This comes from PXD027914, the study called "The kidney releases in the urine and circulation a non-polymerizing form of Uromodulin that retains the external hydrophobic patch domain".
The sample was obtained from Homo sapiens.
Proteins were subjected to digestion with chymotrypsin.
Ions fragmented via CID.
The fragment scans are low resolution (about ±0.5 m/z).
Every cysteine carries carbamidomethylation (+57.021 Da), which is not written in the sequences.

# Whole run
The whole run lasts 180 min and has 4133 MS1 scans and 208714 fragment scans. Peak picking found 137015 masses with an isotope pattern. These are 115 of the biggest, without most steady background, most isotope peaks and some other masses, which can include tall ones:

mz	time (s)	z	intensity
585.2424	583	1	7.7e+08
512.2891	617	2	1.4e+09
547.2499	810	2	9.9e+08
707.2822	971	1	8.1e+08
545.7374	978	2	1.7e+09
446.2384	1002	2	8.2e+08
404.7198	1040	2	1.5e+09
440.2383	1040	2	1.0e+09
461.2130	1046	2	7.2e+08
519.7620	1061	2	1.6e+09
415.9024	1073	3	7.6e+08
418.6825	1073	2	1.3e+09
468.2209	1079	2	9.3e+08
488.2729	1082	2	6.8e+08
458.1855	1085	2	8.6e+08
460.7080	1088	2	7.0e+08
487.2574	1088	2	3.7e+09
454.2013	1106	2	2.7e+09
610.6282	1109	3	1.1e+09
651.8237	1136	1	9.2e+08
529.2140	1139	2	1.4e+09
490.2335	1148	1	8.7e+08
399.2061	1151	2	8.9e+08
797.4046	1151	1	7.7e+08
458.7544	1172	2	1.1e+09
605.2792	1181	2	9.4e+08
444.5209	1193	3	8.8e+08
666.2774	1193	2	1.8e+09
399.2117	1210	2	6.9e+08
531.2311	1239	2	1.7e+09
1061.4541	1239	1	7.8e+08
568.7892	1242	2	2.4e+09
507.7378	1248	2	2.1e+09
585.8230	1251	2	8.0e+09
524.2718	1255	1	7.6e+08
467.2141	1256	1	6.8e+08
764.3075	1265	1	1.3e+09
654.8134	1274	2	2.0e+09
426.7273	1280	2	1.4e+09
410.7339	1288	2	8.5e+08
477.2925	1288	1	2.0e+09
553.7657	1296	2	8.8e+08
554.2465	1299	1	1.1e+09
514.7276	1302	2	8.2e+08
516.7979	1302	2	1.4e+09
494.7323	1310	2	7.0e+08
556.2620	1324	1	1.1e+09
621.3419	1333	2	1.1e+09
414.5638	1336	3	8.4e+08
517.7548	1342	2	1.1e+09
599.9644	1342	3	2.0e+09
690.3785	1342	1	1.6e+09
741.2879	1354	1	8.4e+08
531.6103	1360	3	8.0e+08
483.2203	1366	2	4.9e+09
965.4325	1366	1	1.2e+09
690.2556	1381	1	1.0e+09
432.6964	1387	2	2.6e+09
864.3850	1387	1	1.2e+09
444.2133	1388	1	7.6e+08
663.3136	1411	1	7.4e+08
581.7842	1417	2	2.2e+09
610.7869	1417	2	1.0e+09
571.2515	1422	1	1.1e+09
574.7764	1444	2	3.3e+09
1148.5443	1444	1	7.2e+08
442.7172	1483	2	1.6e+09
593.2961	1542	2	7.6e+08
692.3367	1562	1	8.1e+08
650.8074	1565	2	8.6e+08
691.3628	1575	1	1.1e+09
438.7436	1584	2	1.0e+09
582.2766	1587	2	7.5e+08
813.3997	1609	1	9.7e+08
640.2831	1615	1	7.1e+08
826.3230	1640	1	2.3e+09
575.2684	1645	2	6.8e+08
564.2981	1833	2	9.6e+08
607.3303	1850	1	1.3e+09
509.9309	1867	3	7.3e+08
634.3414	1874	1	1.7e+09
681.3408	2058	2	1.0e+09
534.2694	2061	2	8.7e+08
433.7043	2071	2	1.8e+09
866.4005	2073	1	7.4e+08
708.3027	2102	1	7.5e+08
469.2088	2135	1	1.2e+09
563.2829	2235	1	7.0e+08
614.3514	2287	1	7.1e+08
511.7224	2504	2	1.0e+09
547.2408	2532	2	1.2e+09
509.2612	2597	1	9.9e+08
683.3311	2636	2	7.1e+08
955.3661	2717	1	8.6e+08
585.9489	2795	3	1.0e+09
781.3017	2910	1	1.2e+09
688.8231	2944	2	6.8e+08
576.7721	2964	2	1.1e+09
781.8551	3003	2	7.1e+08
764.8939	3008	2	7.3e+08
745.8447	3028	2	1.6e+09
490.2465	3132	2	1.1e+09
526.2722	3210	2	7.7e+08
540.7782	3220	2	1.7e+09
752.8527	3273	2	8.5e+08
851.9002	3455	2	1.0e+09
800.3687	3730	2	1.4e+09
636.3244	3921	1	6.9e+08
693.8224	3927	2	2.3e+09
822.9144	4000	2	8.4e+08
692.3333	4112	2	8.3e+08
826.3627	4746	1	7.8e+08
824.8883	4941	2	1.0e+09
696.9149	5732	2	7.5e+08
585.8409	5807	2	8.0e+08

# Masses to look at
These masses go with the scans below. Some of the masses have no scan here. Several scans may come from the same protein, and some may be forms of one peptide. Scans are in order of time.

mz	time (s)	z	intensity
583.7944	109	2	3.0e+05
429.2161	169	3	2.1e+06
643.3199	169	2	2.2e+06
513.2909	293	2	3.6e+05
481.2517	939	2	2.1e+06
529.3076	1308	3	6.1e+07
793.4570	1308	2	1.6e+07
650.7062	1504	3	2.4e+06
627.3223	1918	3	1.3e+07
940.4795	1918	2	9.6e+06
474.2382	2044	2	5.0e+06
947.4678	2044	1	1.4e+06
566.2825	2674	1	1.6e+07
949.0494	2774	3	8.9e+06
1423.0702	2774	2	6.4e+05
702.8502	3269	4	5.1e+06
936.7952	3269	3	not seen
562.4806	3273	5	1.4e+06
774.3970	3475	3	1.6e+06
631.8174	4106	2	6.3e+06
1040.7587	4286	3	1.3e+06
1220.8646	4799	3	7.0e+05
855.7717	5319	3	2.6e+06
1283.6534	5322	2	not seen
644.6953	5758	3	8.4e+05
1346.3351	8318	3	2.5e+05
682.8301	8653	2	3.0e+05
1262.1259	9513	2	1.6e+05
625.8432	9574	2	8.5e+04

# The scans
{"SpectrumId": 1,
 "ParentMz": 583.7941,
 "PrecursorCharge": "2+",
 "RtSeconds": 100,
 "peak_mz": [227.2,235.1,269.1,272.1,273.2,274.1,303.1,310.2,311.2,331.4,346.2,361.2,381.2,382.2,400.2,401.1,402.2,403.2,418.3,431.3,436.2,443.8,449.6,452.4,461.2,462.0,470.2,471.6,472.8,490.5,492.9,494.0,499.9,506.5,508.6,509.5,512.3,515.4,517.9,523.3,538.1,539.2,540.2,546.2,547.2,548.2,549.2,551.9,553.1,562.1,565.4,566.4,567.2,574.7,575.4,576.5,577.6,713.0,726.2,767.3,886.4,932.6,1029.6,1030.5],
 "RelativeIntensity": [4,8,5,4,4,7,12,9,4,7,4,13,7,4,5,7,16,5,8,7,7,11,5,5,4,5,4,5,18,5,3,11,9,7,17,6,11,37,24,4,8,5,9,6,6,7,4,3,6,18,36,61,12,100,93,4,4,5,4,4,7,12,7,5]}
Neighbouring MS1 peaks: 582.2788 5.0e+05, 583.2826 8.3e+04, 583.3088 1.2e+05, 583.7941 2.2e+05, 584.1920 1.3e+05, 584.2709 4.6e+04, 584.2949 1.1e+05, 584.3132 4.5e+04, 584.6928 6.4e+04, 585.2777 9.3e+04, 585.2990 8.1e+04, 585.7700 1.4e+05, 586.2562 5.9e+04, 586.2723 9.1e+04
Labelled peaks: 431.3 -> y4, 546.2 -> y5 +D, 402.2 -> y7²⁺ +KE, 932.6 -> y8 +E, 1029.6 -> y9 +P, 515.4 -> y9²⁺, 235.1 -> b2 +HP, 517.9 -> b9²⁺, 346.2 -> b3-H2O, 574.7 -> precursor-H2O²⁺, 1030.5 -> y9+i
Putative IDs: {"HPEKEDGKLN": "very strong"}
Protein: Complement C3 (C3, P01024)

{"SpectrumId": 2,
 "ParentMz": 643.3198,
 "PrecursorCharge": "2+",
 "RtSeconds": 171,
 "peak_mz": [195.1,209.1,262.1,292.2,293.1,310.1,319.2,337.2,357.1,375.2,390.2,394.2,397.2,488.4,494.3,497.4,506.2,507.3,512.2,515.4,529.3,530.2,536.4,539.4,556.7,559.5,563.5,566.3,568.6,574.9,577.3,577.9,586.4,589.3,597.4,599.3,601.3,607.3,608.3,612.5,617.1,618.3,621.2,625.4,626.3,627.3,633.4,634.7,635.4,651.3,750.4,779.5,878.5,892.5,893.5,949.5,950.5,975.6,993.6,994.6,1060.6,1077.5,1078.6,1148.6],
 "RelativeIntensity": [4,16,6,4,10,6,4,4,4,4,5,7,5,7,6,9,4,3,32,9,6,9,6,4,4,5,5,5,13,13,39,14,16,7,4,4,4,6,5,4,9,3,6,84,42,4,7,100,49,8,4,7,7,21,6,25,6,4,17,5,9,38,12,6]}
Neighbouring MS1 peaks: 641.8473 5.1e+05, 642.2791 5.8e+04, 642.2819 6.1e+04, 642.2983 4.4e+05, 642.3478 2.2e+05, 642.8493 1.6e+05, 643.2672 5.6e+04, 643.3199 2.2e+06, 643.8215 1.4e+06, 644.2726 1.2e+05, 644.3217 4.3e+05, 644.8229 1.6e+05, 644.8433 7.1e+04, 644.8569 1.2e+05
Labelled peaks: 293.1 -> y2 +CN, 394.2 -> y3 +T, 507.3 -> y4 +L, 635.4 -> y5 +Q, 750.4 -> y6 +D, 878.5 -> y7 +K, 949.5 -> y8 +A, 1077.5 -> y9 +K, 539.4 -> y9²⁺, 1148.6 -> y10 +A, 574.9 -> y10²⁺, 209.1 -> b2 +HA, 337.2 -> b3 +K, 536.4 -> b5 +AK, 651.3 -> b6 +D, 779.5 -> b7 +Q, 892.5 -> b8 +L, 993.6 -> b9 +T, 497.4 -> b9²⁺, 577.3 -> b10²⁺ +C, 1060.6 -> y9-NH3, 530.2 -> y9-H2O²⁺, 319.2 -> b3-H2O, 390.2 -> b4-H2O, 633.4 -> b6-H2O, 975.6 -> b9-H2O, 634.7 -> precursor-H2O²⁺, 893.5 -> b8+i, 950.5 -> y8+i, 994.6 -> b9+i, 1078.6 -> y9+i
Putative IDs: {"HAKAKDQLTCN": "very strong"}
Protein: Complement C3 (C3, P01024)

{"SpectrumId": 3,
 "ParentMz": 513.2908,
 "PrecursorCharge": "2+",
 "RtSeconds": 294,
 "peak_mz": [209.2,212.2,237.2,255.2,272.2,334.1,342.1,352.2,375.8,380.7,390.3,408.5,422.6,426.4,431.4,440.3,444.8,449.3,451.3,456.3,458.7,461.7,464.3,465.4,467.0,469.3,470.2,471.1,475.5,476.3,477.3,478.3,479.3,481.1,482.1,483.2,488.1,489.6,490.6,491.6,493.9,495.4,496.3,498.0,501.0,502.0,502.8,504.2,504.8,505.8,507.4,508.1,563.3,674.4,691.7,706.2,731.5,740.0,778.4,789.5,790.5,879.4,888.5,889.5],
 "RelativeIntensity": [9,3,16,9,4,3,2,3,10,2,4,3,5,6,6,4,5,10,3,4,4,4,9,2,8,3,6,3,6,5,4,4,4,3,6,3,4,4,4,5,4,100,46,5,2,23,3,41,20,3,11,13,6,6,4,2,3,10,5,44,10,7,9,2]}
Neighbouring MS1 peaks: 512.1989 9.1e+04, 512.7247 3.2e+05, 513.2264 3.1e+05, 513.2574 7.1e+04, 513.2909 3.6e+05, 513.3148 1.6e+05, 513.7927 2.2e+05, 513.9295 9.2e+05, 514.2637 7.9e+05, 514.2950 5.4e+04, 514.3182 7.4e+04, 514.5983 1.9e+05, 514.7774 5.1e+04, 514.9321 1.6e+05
Labelled peaks: 390.3 -> y4, 674.4 -> y7 +GKV, 789.5 -> y8 +D, 888.5 -> y9 +V, 237.2 -> b2 +HV, 352.2 -> b3 +D, 879.4 -> b9, 334.1 -> b3-H2O, 209.2 -> a2, 504.2 -> precursor-H2O²⁺, 790.5 -> y8+i, 889.5 -> y9+i
Putative IDs: {"HVDGKVSGVK": "very strong"}
Protein: Pappalysin-2 (PAPPA2, Q9BXP8)

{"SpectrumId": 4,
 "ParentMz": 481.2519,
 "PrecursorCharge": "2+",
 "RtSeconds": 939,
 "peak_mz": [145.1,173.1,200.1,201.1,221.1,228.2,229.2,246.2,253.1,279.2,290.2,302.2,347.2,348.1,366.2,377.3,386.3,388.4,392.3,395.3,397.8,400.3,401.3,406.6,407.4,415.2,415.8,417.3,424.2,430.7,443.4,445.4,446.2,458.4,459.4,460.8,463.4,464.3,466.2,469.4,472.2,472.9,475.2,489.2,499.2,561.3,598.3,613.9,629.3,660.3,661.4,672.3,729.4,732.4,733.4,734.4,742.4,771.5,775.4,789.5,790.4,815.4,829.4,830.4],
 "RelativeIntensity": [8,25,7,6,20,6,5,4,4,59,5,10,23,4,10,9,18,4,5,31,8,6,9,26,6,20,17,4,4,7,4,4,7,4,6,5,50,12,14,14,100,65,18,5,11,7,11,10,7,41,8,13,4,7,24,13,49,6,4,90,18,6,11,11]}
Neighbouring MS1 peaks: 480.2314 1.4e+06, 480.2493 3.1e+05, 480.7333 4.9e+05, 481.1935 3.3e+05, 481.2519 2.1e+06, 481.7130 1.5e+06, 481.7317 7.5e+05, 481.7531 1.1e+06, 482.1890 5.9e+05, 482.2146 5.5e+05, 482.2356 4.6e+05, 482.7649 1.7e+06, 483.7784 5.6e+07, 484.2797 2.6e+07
Labelled peaks: 290.2 -> y3 +GTL, 475.2 -> y5 +GQ, 660.3 -> y7 +GK, 789.5 -> y8 +E, 395.3 -> y8²⁺, 173.1 -> b2 +TA, 302.2 -> b3 +E, 672.3 -> b7, 729.4 -> b8 +G, 830.4 -> b9 +T, 415.8 -> b9²⁺, 401.3 -> y4-NH3, 771.5 -> y8-H2O, 145.1 -> a2, 472.2 -> precursor-H2O²⁺, 661.4 -> y7+i, 790.4 -> y8+i
Putative IDs: {"TAEGKGQGTL": "very strong"}
Protein: Complement C3 (C3, P01024)

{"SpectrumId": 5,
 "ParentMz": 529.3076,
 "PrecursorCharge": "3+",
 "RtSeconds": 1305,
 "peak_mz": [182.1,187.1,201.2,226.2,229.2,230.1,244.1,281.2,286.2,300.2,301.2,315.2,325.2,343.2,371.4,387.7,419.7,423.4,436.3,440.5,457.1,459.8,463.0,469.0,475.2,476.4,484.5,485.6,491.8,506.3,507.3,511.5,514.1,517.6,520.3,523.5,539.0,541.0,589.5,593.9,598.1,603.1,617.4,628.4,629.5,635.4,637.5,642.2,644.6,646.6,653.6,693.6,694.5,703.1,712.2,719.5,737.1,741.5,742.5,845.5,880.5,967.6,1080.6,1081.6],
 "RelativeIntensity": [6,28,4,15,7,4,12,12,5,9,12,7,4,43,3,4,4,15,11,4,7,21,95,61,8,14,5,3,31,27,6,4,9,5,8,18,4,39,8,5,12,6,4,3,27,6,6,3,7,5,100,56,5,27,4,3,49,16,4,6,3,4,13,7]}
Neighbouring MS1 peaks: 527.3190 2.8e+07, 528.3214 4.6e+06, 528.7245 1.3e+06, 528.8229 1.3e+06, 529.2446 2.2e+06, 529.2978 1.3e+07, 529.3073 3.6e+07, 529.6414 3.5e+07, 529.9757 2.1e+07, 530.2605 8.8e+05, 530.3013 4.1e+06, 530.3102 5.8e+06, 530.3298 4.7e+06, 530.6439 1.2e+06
Labelled peaks: 182.1 -> y1 +Y, 281.2 -> y2 +V, 506.3 -> y4 +PK, 635.4 -> y5 +E, 845.5 -> y7 +PL, 423.4 -> y7²⁺, 593.9 -> y10²⁺ +RGQ, 629.5 -> y11²⁺ +A, 693.6 -> y12²⁺ +K, 463.0 -> y12³⁺, 737.1 -> y13²⁺ +S, 491.8 -> y13³⁺, 201.2 -> b2 +IS, 741.5 -> b7, 371.4 -> b7²⁺, 476.4 -> b9²⁺ +PL, 1080.6 -> b10 +E, 541.0 -> b10²⁺, 589.5 -> b11²⁺ +P, 653.6 -> b12²⁺ +K, 436.3 -> b12³⁺, 703.1 -> b13²⁺ +V, 469.0 -> b13³⁺, 617.4 -> y5-H2O, 301.2 -> a3, 523.5 -> precursor-H2O³⁺, 507.3 -> y4+i, 742.5 -> b7+i, 1081.6 -> b10+i
Putative IDs: {"ISKARGQPLEPKVY": "very strong"}

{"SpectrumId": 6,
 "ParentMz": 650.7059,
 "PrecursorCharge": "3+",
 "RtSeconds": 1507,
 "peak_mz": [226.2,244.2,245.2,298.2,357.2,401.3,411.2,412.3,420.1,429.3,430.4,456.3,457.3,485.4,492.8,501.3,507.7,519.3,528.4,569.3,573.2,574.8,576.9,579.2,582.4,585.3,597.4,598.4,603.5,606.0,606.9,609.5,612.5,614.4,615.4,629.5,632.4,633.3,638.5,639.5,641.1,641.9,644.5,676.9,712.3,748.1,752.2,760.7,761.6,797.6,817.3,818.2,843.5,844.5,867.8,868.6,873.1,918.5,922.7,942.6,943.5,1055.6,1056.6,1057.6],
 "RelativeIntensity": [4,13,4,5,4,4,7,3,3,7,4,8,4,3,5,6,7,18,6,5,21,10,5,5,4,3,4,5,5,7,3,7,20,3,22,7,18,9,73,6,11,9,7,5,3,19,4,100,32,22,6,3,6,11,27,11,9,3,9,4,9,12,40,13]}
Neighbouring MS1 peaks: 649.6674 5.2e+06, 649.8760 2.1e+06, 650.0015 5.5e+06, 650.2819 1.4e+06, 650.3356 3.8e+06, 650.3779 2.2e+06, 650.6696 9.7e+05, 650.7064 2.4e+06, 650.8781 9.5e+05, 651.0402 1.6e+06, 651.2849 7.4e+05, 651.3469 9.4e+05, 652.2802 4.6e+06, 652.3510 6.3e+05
Labelled peaks: 244.2 -> y2 +PQ, 492.8 -> y8²⁺, 1055.6 -> y9 +A, 576.9 -> y10²⁺ +P, 641.1 -> y11²⁺ +K, 748.1 -> y13²⁺ +TI, 797.6 -> y14²⁺ +V, 574.8 -> y15³⁺ +K, 612.5 -> y16³⁺ +L, 357.2 -> b3 +DLK, 456.3 -> b4 +V, 226.2 -> y2-H2O, 519.3 -> y9-H2O²⁺, 638.5 -> b12-H2O²⁺
Putative IDs: {"DLKVTIKPAPETEKRPQ": "very strong"}
Protein: Complement C3 (C3, P01024)

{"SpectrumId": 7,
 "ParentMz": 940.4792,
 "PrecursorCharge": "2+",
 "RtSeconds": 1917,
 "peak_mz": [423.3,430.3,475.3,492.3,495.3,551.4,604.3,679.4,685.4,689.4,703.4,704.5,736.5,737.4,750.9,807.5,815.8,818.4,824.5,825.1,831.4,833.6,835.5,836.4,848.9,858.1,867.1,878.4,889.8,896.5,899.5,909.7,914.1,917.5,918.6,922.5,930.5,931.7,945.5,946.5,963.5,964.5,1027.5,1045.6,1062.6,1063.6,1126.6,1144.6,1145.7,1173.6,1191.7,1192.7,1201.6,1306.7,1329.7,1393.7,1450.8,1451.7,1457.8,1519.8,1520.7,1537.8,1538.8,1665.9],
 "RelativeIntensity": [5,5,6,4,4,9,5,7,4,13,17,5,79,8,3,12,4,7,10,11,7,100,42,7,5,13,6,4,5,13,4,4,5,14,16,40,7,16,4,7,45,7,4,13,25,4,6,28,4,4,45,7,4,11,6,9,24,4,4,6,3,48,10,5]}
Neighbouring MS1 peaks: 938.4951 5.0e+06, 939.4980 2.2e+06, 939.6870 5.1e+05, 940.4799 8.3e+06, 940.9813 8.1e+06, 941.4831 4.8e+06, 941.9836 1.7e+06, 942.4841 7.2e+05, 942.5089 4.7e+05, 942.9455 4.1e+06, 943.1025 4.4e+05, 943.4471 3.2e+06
Labelled peaks: 423.3 -> y3 +RTF, 551.4 -> y4 +Q, 679.4 -> y5 +Q, 736.5 -> y6 +G, 835.5 -> y7 +V, 963.5 -> y8 +Q, 1062.6 -> y9 +V, 1191.7 -> y10 +E, 1306.7 -> y11 +D, 1393.7 -> y12 +S, 1450.8 -> y13 +G, 1537.8 -> y14 +S, 1665.9 -> y15 +K, 833.6 -> y15²⁺, 430.3 -> b4, 689.4 -> b7 +GSD, 818.4 -> b8 +E, 917.5 -> b9 +V, 1045.6 -> b10 +Q, 1144.6 -> b11 +V, 1201.6 -> b12 +G, 1329.7 -> b13 +Q, 1457.8 -> b14 +Q, 807.5 -> b15²⁺ +R, 858.1 -> b16²⁺ +T, 945.5 -> y8-H2O, 946.5 -> y8-NH3, 1173.6 -> y10-H2O, 1519.8 -> y14-H2O, 824.5 -> y15-H2O²⁺, 899.5 -> b9-H2O, 1027.5 -> b10-H2O, 1126.6 -> b11-H2O, 931.7 -> precursor-H2O²⁺, 737.4 -> y6+i, 836.4 -> y7+i, 964.5 -> y8+i, 1063.6 -> y9+i, 1145.7 -> b11+i, 1192.7 -> y10+i, 1451.7 -> y13+i, 1538.8 -> y14+i
Putative IDs: {"TIKSGSDEVQVGQQRTF": "very strong"}
Protein: Complement C3 (C3, P01024)

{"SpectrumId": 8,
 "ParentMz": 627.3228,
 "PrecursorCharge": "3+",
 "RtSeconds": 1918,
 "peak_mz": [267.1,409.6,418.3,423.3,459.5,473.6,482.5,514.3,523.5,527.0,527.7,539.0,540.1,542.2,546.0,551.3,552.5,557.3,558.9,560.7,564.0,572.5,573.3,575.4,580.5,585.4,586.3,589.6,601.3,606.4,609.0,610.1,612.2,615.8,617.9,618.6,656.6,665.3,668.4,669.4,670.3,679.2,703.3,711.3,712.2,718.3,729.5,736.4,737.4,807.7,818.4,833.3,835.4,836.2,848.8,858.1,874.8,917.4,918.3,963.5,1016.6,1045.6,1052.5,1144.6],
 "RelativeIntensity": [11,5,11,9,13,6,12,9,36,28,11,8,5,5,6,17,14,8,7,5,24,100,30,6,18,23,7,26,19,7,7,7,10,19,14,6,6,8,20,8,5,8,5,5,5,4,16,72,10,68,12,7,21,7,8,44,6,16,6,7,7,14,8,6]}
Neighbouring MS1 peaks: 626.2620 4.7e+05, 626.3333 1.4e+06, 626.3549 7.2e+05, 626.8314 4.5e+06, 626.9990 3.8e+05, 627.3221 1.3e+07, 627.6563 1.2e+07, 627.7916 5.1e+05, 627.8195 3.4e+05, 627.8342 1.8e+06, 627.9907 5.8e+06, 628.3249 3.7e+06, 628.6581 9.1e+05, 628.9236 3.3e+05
The same neutral mass as scan 7, in a different charge state and at about the same time. Shared peaks include scan 7's b15²⁺, b16²⁺, y3, y4, y5, y6, y7 and y8.
Labelled peaks: 267.1 -> y2 +TF, 423.3 -> y3 +R, 551.3 -> y4 +Q, 679.2 -> y5 +Q, 736.4 -> y6 +G, 835.4 -> y7 +V, 418.3 -> y7²⁺, 963.5 -> y8 +Q, 482.5 -> y8²⁺, 818.4 -> b8, 409.6 -> b8²⁺, 917.4 -> b9 +V, 459.5 -> b9²⁺, 523.5 -> b10²⁺ +Q, 1144.6 -> b11 +V, 601.3 -> b12²⁺ +G, 665.3 -> b13²⁺ +Q, 729.5 -> b14²⁺ +Q, 807.7 -> b15²⁺ +R, 858.1 -> b16²⁺ +T, 718.3 -> y6-H2O, 557.3 -> b6-NH3, 514.3 -> b10-H2O²⁺, 564.0 -> b11-H2O²⁺, 572.5 -> b16³⁺ or b11²⁺, 1045.6 -> b10 or y9-NH3, 737.4 -> y6+i, 836.2 -> y7+i, 918.3 -> b9+i
Putative IDs: {"TIKSGSDEVQVGQQRTF": "very strong"}
Protein: Complement C3 (C3, P01024)

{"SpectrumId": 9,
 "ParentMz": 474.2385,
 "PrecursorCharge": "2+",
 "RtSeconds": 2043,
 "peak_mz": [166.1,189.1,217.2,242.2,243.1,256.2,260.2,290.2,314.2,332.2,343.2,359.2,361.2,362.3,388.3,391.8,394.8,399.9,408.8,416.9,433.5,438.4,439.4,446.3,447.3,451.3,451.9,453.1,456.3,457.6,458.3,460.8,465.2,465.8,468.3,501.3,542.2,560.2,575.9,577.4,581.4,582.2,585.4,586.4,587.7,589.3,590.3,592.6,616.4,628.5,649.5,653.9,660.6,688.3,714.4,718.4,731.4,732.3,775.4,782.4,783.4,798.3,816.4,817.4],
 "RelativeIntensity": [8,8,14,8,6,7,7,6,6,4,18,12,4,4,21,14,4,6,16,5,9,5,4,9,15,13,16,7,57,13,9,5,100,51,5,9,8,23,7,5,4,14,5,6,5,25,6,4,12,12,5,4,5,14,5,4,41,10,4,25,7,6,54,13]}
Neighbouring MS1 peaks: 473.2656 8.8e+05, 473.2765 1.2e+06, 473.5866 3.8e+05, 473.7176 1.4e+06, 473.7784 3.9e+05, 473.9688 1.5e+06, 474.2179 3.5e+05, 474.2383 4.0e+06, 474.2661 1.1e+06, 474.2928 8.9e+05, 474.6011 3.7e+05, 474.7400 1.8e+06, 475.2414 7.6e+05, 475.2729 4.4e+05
Labelled peaks: 260.2 -> y2 +QL, 388.3 -> y3 +K, 501.3 -> y4 +L, 616.4 -> y5 +D, 731.4 -> y6 +D, 416.9 -> y7²⁺ +T, 217.2 -> b2 +DT, 332.2 -> b3 +D, 560.2 -> b5 +DL, 688.3 -> b6 +K, 816.4 -> b7 +Q, 242.2 -> y2-H2O, 714.4 -> y6-NH3, 314.2 -> b3-H2O, 542.2 -> b5-H2O, 798.3 -> b7-H2O, 189.1 -> a2, 465.2 -> precursor-H2O²⁺, 732.3 -> y6+i, 817.4 -> b7+i
Putative IDs: {"DTDDLKQL": "very strong"}
Protein: Complement C3 (C3, P01024)

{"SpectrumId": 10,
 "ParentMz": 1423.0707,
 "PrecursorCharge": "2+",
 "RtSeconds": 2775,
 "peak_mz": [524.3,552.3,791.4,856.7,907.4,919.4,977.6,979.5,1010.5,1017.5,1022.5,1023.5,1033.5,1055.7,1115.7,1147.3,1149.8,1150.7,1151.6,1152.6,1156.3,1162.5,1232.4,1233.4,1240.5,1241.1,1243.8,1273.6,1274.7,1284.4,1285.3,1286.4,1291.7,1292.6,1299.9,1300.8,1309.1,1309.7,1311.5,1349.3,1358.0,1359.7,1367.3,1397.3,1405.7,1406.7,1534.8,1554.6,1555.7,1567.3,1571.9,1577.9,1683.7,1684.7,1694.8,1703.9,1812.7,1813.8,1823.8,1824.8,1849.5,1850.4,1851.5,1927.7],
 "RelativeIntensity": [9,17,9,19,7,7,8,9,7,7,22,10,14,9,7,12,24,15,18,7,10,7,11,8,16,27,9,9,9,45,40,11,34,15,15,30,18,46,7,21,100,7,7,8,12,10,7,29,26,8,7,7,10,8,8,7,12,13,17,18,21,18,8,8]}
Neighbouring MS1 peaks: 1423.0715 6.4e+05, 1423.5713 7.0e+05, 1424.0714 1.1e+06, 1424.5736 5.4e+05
Labelled peaks: 791.4 -> y6, 919.4 -> y7 +Q, 1033.5 -> y8 +N, 1162.5 -> y9 +E, 1291.7 -> y10 +E, 1534.8 -> y12 +QD, 1694.8 -> y13 +C, 1823.8 -> y14 +E, 1240.5 -> y19²⁺, 1309.1 -> y20²⁺ +H, 552.3 -> b4, 907.4 -> b7 +PEE, 1022.5 -> b8 +D, 1151.6 -> b9 +E, 1311.5 -> b10 +C, 1554.6 -> b12 +QD, 1683.7 -> b13 +E, 1812.7 -> b14 +E, 1273.6 -> y10-H2O, 524.3 -> a4, 1023.5 -> b8+i, 1152.6 -> b9+i, 1274.7 -> y10-H2O+i, 1292.6 -> y10+i, 1555.7 -> b12+i, 1684.7 -> b13+i, 1813.8 -> b14+i, 1824.8 -> y14+i
Putative IDs: {"VEHWPEEDECQDEENQKQCQDL": "very strong"}
Protein: Complement C3 (C3, P01024)

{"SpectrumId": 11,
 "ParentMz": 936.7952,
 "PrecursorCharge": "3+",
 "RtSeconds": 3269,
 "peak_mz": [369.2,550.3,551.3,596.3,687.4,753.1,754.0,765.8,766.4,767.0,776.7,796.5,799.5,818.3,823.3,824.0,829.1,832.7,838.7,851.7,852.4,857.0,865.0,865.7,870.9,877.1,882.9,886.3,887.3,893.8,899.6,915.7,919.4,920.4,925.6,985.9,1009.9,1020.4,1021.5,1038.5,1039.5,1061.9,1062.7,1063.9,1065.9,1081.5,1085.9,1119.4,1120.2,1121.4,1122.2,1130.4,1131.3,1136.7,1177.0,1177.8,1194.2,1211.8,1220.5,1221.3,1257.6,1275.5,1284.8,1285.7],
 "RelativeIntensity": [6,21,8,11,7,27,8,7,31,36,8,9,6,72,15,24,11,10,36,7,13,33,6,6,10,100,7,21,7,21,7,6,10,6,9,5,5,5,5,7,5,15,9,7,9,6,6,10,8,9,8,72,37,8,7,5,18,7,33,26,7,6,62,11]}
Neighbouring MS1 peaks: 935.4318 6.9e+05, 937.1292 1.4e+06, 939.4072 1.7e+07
Labelled peaks: 550.3 -> y5, 1038.5 -> y9, 776.7 -> y13²⁺, 1061.9 -> y18²⁺, 1119.4 -> y19²⁺ +D, 1220.5 -> y21²⁺ +SD, 687.4 -> b6, 1257.6 -> b11, 886.3 -> b15²⁺, 1065.9 -> b18²⁺ +KAC, 1130.4 -> b19²⁺ +E, 1020.4 -> y9-H2O, 551.3 -> y5+i, 1039.5 -> y9+i
Putative IDs: {"IQKSDDKVTLEERLDKACEPGVDY": "strong"}
Protein: Complement C3 (C3, P01024)

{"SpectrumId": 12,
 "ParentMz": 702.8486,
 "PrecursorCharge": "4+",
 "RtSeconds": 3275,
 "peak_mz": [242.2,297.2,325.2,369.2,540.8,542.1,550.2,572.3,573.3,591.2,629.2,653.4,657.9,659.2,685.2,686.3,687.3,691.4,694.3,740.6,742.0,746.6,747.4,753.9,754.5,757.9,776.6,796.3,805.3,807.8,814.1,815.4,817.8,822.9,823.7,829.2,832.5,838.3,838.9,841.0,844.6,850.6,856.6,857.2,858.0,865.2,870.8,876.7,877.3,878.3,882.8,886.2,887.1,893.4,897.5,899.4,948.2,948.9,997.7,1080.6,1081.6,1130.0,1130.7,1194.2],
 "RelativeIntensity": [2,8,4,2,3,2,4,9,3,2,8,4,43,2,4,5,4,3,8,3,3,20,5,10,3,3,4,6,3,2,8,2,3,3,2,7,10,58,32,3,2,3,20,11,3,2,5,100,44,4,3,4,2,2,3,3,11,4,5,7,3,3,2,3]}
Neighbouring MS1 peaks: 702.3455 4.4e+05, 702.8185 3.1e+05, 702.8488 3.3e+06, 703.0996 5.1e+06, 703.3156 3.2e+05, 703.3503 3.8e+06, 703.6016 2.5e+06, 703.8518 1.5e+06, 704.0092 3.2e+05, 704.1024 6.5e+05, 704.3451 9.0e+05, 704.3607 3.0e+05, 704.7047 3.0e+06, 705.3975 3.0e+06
Labelled peaks: 297.2 -> y2 +DY, 550.2 -> y5 +PGV, 838.9 -> y7 +CE, 841.0 -> y14²⁺, 948.2 -> y16²⁺ +TL, 746.6 -> y19³⁺ +DKV, 814.1 -> y21³⁺ +SD, 856.6 -> y22³⁺ +K, 242.2 -> b2 +IQ, 572.3 -> b5 +KSD, 815.4 -> b7 +DK, 886.2 -> b15²⁺, 753.9 -> b19³⁺, 838.3 -> b22³⁺ +PGV, 876.7 -> b23³⁺ +D, 877.3 -> b15-H2O²⁺, 573.3 -> b5+i
Putative IDs: {"IQKSDDKVTLEERLDKACEPGVDY": "very strong"}
Protein: Complement C3 (C3, P01024)

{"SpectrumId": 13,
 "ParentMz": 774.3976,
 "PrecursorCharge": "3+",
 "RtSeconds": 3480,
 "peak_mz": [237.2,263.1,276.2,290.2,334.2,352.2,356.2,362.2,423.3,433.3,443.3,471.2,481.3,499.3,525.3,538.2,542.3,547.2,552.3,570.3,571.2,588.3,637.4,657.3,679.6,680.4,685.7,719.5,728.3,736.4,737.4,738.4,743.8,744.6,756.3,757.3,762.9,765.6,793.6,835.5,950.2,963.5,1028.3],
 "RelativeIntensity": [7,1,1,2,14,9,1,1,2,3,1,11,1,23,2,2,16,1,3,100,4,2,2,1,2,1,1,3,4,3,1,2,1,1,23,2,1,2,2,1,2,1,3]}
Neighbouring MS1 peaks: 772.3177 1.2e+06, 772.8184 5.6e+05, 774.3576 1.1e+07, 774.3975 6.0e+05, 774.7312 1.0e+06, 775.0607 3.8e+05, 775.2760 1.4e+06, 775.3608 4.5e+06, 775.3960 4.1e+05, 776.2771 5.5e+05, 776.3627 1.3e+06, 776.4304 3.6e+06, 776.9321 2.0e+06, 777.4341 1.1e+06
Relative to scan 8, the neutral mass is about 441.22 Da heavier. The peaks in common include scan 8's y3 and y6. Moved by the same mass, divided by the ion's charge: that scan's b15²⁺ to 1028.3 (b19²⁺ here).
Labelled peaks: 423.3 -> y3 +RTF, 736.4 -> y6 +GQQ, 793.6 -> b15²⁺, 1028.3 -> b19²⁺, 499.3 -> b10-H2O²⁺, 756.3 -> a7, 737.4 -> y6+i
Putative IDs: {"AIEQTIKSGSDEVQVGQQRTF": "strong"}
Protein: Complement C3 (C3, P01024)

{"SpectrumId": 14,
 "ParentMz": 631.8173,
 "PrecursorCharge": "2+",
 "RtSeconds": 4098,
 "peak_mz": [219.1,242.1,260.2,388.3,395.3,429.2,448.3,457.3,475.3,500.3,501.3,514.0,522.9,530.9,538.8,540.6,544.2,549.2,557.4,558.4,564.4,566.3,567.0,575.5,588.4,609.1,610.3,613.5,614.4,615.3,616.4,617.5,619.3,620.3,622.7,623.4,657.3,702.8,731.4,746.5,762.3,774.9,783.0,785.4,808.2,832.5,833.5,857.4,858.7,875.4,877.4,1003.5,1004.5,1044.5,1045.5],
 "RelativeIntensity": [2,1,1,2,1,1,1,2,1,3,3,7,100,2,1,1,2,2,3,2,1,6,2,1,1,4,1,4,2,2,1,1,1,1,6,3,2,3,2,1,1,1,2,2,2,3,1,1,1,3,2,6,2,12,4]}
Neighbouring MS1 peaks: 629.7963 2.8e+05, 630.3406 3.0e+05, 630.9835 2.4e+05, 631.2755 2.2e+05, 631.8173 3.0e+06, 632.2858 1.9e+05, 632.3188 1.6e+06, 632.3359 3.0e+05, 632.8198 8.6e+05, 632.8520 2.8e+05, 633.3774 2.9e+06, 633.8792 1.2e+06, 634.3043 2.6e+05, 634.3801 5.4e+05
Relative to scan 9, the neutral mass is about 315.16 Da heavier. Recurring here: that scan's y3 and y4. Shifted by that mass: that scan's b5 to 875.4 (b8 here), b6 to 1003.5 (b9 here).
Labelled peaks: 388.3 -> y3 +KQL, 501.3 -> y4 +L, 832.5 -> y7 +TDD, 1044.5 -> y9 +PD, 522.9 -> y9²⁺, 219.1 -> b2 +FA, 875.4 -> b8, 1003.5 -> b9 +K, 566.3 -> b10²⁺ +Q, 833.5 -> y7+i, 1004.5 -> b9+i, 1045.5 -> y9+i
Putative IDs: {"FAPDTDDLKQL": "very strong"}
Protein: Complement C3 (C3, P01024)

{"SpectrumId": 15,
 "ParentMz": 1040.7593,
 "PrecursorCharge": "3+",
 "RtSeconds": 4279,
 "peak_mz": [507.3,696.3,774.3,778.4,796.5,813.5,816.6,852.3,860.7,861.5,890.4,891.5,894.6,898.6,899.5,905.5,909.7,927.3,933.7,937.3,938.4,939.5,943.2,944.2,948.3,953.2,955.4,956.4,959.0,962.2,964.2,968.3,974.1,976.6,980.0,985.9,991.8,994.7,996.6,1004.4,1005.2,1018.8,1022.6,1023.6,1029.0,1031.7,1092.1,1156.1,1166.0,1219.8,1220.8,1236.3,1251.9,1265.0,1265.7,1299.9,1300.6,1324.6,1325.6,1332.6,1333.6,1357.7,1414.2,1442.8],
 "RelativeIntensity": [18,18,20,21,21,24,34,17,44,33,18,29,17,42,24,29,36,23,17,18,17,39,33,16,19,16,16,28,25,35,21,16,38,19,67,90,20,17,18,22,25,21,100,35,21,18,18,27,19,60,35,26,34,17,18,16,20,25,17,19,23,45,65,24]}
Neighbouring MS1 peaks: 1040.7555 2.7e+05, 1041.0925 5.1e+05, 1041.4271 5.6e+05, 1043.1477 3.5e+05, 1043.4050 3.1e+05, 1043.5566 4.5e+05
Labelled peaks: 778.4 -> b6, 1022.6 -> b8 +ED, 964.2 -> b15²⁺, 1092.1 -> b17²⁺ +QK, 1156.1 -> b18²⁺ +Q, 1299.9 -> b20²⁺ +CQ, 1357.7 -> b21²⁺ +D, 1414.2 -> b22²⁺ +L, 943.2 -> b22³⁺, 1442.8 -> b23²⁺ +G, 962.2 -> b23³⁺, 1004.4 -> b8-H2O, 905.5 -> y15²⁺ or b21³⁺, 985.9 -> y16²⁺ or b24³⁺, 1023.6 -> b8+i
Putative IDs: {"VEHWPEEDECQDEENQKQCQDLGAF": "very strong"}
Protein: Complement C3 (C3, P01024)

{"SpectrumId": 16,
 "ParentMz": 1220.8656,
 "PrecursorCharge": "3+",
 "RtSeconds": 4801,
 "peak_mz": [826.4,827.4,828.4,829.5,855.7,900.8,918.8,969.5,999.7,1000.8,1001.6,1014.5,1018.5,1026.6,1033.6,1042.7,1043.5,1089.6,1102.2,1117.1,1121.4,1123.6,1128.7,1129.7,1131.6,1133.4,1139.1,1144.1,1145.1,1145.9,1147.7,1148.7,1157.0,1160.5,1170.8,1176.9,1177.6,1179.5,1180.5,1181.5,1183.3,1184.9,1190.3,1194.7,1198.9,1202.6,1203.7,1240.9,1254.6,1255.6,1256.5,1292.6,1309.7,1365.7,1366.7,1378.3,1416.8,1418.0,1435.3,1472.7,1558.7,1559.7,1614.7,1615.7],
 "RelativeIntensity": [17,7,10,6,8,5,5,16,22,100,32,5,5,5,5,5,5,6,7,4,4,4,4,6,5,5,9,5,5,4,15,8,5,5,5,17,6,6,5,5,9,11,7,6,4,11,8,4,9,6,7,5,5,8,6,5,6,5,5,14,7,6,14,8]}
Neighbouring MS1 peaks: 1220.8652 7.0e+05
Labelled peaks: 1033.6 -> y8, 1147.7 -> y18²⁺, 1042.7 -> b9, 1179.5 -> b10 +H, 1365.7 -> b11 +W, 1184.9 -> b19²⁺, 999.7 -> b24³⁺, 1180.5 -> b10+i, 1366.7 -> b11+i
Putative IDs: {"IIGKDTWVEHWPEEDECQDEENQKQCQDL as its M+2 isotope": "moderate"}
Protein: Complement C3 (C3, P01024), if the peptide is right

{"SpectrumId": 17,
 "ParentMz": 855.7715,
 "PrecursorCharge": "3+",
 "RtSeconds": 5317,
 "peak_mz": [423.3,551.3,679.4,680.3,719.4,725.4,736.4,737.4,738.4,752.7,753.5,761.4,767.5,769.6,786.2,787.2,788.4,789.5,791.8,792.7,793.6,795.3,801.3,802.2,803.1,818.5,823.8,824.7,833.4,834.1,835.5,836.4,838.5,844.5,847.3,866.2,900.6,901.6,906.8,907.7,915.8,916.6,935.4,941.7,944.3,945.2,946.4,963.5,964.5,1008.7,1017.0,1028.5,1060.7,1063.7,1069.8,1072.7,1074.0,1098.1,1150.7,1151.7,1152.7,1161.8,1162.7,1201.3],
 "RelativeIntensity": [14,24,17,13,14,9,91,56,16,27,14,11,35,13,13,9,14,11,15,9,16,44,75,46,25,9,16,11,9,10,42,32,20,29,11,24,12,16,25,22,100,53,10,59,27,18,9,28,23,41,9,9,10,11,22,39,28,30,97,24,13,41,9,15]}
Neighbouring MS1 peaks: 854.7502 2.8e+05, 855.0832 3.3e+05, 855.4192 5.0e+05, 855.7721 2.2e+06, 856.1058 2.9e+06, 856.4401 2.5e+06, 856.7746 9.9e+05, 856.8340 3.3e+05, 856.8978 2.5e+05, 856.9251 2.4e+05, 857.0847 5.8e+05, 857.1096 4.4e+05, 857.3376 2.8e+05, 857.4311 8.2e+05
Relative to scan 13, the neutral mass is about 244.12 Da heavier. Shared peaks include scan 13's y3 and y6. Moved by the same mass, divided by the ion's charge: that scan's b15²⁺ to 915.8 (b17²⁺ here).
Labelled peaks: 423.3 -> y3 +RTF, 551.3 -> y4 +Q, 679.4 -> y5 +Q, 736.4 -> y6 +G, 835.5 -> y7 +V, 963.5 -> y8 +Q, 769.6 -> y14²⁺, 833.4 -> y15²⁺ +K, 900.6 -> b8, 1028.5 -> b9 +K, 752.7 -> b14²⁺, 866.2 -> b16²⁺ +VQ, 915.8 -> b17²⁺ +V, 944.3 -> b18²⁺ +G, 767.5 -> b21³⁺ +QQR, 719.4 -> y6-NH3, 737.4 -> y6+i
Putative IDs: {"IMAIEQTIKSGSDEVQVGQQRTF": "very strong"}
Protein: Complement C3 (C3, P01024)

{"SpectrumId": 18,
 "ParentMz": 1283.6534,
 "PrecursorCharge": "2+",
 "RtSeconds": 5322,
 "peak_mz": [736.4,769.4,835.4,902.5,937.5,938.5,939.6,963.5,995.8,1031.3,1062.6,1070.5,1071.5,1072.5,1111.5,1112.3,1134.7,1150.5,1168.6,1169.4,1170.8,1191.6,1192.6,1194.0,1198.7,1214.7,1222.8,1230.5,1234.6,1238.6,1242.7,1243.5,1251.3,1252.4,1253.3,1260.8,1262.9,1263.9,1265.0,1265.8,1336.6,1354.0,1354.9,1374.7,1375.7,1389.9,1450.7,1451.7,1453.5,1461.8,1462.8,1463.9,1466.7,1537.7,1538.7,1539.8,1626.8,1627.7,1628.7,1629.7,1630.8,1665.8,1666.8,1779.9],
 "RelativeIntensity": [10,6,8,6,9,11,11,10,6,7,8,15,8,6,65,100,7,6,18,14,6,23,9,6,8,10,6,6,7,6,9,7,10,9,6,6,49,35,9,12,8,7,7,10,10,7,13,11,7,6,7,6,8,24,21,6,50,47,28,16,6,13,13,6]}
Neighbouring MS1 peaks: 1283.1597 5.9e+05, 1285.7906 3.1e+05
Labelled peaks: 736.4 -> y6, 835.4 -> y7 +V, 963.5 -> y8 +Q, 1062.6 -> y9 +V, 1191.6 -> y10 +E, 1450.7 -> y13 +GSD, 1537.7 -> y14 +S, 1665.8 -> y15 +K, 1374.7 -> b13, 1375.7 -> y12-H2O, 1242.7 -> b12-NH3, 1192.6 -> y10+i, 1243.5 -> b12-NH3+i, 1451.7 -> y13+i, 1538.7 -> y14+i, 1666.8 -> y15+i
Putative IDs: {"IMAIEQTIKSGSDEVQVGQQRTF as its M+1 isotope": "strong"}
Protein: Complement C3 (C3, P01024)

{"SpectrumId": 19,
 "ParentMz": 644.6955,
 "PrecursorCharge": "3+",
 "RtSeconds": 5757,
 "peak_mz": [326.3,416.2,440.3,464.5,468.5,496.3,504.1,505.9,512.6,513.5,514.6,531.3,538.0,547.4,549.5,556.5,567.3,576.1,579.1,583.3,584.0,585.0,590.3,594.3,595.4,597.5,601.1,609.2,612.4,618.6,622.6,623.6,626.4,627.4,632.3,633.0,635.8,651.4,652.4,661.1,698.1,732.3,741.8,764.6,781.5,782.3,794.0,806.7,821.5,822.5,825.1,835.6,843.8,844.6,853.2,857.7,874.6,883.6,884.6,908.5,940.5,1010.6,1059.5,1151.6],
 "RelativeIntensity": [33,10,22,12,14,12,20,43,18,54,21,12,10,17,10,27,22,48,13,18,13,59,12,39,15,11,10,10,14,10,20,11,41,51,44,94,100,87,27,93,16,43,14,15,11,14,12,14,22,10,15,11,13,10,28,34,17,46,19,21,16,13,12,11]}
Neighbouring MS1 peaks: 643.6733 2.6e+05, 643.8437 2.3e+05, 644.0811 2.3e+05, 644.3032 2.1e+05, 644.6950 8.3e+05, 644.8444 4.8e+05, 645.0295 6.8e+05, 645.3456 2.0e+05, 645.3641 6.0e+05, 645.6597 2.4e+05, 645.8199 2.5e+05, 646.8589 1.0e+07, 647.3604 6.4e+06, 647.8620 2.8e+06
Labelled peaks: 651.4 -> y6, 326.3 -> y6²⁺, 764.6 -> y7 +L, 821.5 -> y8 +G, 908.5 -> y9 +S, 661.1 -> y13²⁺, 853.2 -> y16²⁺ +LRD, 556.5 -> b10²⁺, 585.0 -> b11²⁺ +G, 594.3 -> b5-H2O, 547.4 -> b10-H2O²⁺, 632.3 -> b12-H2O²⁺, 612.4 -> b5 or y12²⁺, 595.4 -> b5-H2O+i, 652.4 -> y6+i, 822.5 -> y8+i
Putative IDs: {"QVLRDPPFASGLPVVVTH": "strong"}
Protein: Pappalysin-2 (PAPPA2, Q9BXP8)

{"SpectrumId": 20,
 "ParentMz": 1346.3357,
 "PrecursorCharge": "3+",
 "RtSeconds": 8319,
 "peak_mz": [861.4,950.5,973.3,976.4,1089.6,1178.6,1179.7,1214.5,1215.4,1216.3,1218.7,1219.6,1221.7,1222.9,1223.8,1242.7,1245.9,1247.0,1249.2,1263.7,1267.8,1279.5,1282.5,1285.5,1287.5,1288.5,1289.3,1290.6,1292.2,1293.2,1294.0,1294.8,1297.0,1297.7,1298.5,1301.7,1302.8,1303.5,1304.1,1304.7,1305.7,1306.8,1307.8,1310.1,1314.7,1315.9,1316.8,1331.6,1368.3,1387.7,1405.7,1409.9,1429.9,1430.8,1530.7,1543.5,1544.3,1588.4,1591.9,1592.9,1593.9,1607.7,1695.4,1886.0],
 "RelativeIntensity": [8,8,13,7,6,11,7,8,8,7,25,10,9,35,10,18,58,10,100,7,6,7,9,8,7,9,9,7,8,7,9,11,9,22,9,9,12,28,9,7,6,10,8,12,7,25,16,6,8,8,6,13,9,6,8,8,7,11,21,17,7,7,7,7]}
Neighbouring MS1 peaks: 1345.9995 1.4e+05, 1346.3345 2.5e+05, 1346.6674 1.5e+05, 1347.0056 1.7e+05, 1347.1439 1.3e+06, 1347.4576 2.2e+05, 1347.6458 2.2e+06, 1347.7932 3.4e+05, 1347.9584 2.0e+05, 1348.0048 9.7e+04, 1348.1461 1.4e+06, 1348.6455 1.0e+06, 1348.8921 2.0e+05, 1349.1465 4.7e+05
Labelled peaks: 1302.8 -> y12, 861.4 -> b7, 1310.1 -> b22²⁺, 1285.5 -> y12-NH3, 1221.7 -> b10-H2O, 1245.9 -> y11 or b21²⁺
Putative IDs: {"QPWPKHSLKHRVKKSPPEESNQNGGEGSYREAETF as its M+2 isotope": "weak", "QPWPKHSLKHRVKKSPPEESNQN[+0.9840]GGEGSYREAETF as its M+1 isotope": "very weak"}
Either deamidation, or the instrument picked a heavier isotope.
Protein: Pappalysin-2 (PAPPA2, Q9BXP8), if the peptide is right

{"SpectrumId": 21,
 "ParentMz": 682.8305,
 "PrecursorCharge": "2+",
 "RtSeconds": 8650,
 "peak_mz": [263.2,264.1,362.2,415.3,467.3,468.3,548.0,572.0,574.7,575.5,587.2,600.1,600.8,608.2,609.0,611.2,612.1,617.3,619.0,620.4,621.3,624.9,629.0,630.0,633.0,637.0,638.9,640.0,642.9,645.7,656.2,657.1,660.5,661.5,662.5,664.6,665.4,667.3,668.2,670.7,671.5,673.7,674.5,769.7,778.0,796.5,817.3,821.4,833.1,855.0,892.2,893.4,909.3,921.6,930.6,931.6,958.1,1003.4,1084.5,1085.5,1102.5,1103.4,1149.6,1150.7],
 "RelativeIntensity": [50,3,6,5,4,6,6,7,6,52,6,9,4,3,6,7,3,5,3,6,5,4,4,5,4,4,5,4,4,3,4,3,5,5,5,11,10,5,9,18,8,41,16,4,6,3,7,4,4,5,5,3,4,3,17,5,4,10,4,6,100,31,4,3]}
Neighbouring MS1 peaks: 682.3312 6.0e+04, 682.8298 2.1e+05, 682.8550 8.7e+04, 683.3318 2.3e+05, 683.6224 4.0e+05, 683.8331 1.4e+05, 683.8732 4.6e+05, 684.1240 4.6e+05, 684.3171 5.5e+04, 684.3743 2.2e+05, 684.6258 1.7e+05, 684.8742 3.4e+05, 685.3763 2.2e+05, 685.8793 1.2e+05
Labelled peaks: 263.2 -> y2 +PF, 362.2 -> y3 +V, 587.2 -> b5, 817.3 -> b7 +TE, 1003.4 -> b8 +W, 1102.5 -> b9 +V, 1084.5 -> b9-H2O, 1085.5 -> b9-NH3, 673.7 -> precursor-H2O²⁺, 1103.4 -> b9+i
Putative IDs: {"FEPVNTEWVPF": "very strong"}
Protein: Pappalysin-2 (PAPPA2, Q9BXP8)

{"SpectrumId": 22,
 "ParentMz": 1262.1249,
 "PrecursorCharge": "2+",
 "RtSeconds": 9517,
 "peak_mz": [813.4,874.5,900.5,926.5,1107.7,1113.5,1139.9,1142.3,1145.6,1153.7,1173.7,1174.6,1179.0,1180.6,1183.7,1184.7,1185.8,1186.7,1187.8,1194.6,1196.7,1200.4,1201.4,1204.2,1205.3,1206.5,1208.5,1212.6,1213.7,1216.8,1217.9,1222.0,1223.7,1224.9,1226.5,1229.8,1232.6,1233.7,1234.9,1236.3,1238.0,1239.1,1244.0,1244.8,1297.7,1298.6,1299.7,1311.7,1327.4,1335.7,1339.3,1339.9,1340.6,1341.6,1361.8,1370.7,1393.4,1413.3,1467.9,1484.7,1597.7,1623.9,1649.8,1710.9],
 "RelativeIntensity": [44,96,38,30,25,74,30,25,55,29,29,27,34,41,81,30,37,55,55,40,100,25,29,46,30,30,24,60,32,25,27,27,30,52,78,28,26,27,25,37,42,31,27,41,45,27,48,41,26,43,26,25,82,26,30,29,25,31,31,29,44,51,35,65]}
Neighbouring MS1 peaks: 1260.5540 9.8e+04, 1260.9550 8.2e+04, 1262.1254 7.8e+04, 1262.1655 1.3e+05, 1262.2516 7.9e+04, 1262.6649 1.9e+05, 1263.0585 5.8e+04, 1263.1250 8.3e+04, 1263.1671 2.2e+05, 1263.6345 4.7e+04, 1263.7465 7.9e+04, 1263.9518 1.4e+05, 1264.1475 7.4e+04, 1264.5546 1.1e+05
Labelled peaks: 874.5 -> y7, 1183.7 -> y10 +PIV, 1297.7 -> y11 +N, 1467.9 -> y13 +GL, 1107.7 -> y19²⁺, 1206.5 -> y21²⁺ +VV, 1113.5 -> b10, 1226.5 -> b11 +L, 1340.6 -> b12 +N, 1649.8 -> b15 +PIV, 1208.5 -> b11-H2O, 1184.7 -> y10+i, 1298.6 -> y11+i, 1341.6 -> b12+i
Putative IDs: {"[-17.0265]-QVVNICDDEGLNPIVSEEQIRL": "strong"}
Protein: Pappalysin-2 (PAPPA2, Q9BXP8)

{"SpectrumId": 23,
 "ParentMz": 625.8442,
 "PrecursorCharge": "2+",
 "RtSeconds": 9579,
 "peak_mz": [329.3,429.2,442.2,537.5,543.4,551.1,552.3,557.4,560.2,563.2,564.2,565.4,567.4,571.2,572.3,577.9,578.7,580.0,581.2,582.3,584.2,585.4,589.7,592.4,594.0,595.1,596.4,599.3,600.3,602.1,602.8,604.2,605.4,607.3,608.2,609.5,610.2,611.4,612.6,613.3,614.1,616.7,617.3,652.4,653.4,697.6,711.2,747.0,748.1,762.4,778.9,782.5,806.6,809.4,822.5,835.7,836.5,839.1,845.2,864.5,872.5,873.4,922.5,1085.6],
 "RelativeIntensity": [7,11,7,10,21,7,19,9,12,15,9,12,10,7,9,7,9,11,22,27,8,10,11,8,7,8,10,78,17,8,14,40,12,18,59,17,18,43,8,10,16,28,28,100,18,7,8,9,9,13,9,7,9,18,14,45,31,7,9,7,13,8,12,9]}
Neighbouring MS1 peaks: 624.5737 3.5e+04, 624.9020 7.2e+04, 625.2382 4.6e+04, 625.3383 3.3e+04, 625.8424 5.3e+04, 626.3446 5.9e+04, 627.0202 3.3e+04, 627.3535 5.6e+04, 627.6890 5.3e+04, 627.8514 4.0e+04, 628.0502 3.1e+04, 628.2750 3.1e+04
Labelled peaks: 329.3 -> y2 +YF, 442.2 -> y3 +L, 652.4 -> y5 +PI, 822.5 -> y7 +GL, 429.2 -> b4, 599.3 -> b6 +GL, 809.4 -> b8 +PI, 922.5 -> b9 +L, 1085.6 -> b10 +Y, 581.2 -> b6-H2O, 582.3 -> b6-NH3, 571.2 -> a6, 600.3 -> b6+i, 653.4 -> y5+i
Putative IDs: {"NSQVGLPILYF": "strong"}
Protein: Pappalysin-2 (PAPPA2, Q9BXP8)

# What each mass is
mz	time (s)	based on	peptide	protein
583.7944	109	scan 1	HPEKEDGKLN	C3
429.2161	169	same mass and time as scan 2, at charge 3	HAKAKDQLTCN	C3
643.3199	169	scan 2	HAKAKDQLTCN	C3
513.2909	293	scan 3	HVDGKVSGVK	PAPPA2
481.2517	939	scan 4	TAEGKGQGTL	C3
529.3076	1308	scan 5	ISKARGQPLEPKVY	-
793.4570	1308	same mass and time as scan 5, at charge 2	ISKARGQPLEPKVY	-
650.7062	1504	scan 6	DLKVTIKPAPETEKRPQ	C3
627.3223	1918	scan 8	TIKSGSDEVQVGQQRTF	C3
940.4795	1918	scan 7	TIKSGSDEVQVGQQRTF	C3
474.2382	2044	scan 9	DTDDLKQL	C3
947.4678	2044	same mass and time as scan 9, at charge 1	DTDDLKQL	C3
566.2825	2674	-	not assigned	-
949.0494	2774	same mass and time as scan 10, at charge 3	VEHWPEEDECQDEENQKQCQDL	C3
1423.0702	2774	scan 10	VEHWPEEDECQDEENQKQCQDL	C3
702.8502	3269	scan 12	IQKSDDKVTLEERLDKACEPGVDY	C3
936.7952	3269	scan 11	IQKSDDKVTLEERLDKACEPGVDY	C3
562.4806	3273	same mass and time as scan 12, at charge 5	IQKSDDKVTLEERLDKACEPGVDY	C3
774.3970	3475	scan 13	AIEQTIKSGSDEVQVGQQRTF	C3
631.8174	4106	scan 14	FAPDTDDLKQL	C3
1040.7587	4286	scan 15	VEHWPEEDECQDEENQKQCQDLGAF	C3
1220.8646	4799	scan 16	IIGKDTWVEHWPEEDECQDEENQKQCQDL as its M+2 isotope (uncertain)	C3, if the peptide is right
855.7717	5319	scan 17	IMAIEQTIKSGSDEVQVGQQRTF	C3
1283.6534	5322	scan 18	IMAIEQTIKSGSDEVQVGQQRTF as its M+1 isotope	C3
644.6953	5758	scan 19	QVLRDPPFASGLPVVVTH	PAPPA2
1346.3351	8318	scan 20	QPWPKHSLKHRVKKSPPEESNQNGGEGSYREAETF as its M+2 isotope (uncertain)	PAPPA2, if the peptide is right
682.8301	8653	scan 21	FEPVNTEWVPF	PAPPA2
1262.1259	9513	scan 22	[-17.0265]-QVVNICDDEGLNPIVSEEQIRL	PAPPA2
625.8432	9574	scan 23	NSQVGLPILYF	PAPPA2

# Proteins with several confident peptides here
- Scans 1, 2, 4, 6, 7, 8, 9, 10, 11, 12, 13, 14, 15, 17 and 18: 12 peptides of Complement C3 (C3, P01024). These scans cover residues 1333-1342, 1349-1359, 1362-1378, 1411-1421, 1494-1503, 1520-1543, 1562-1584 and 1628-1652 of its 1663 residues. Scan 16 may belong here too.
- Scans 3, 19, 21, 22 and 23: 5 peptides of Pappalysin-2 (PAPPA2, Q9BXP8). These scans cover residues 255-265, 460-470, 528-549, 1012-1021 and 1054-1071 of its 1791 residues. Scan 20 may belong here too.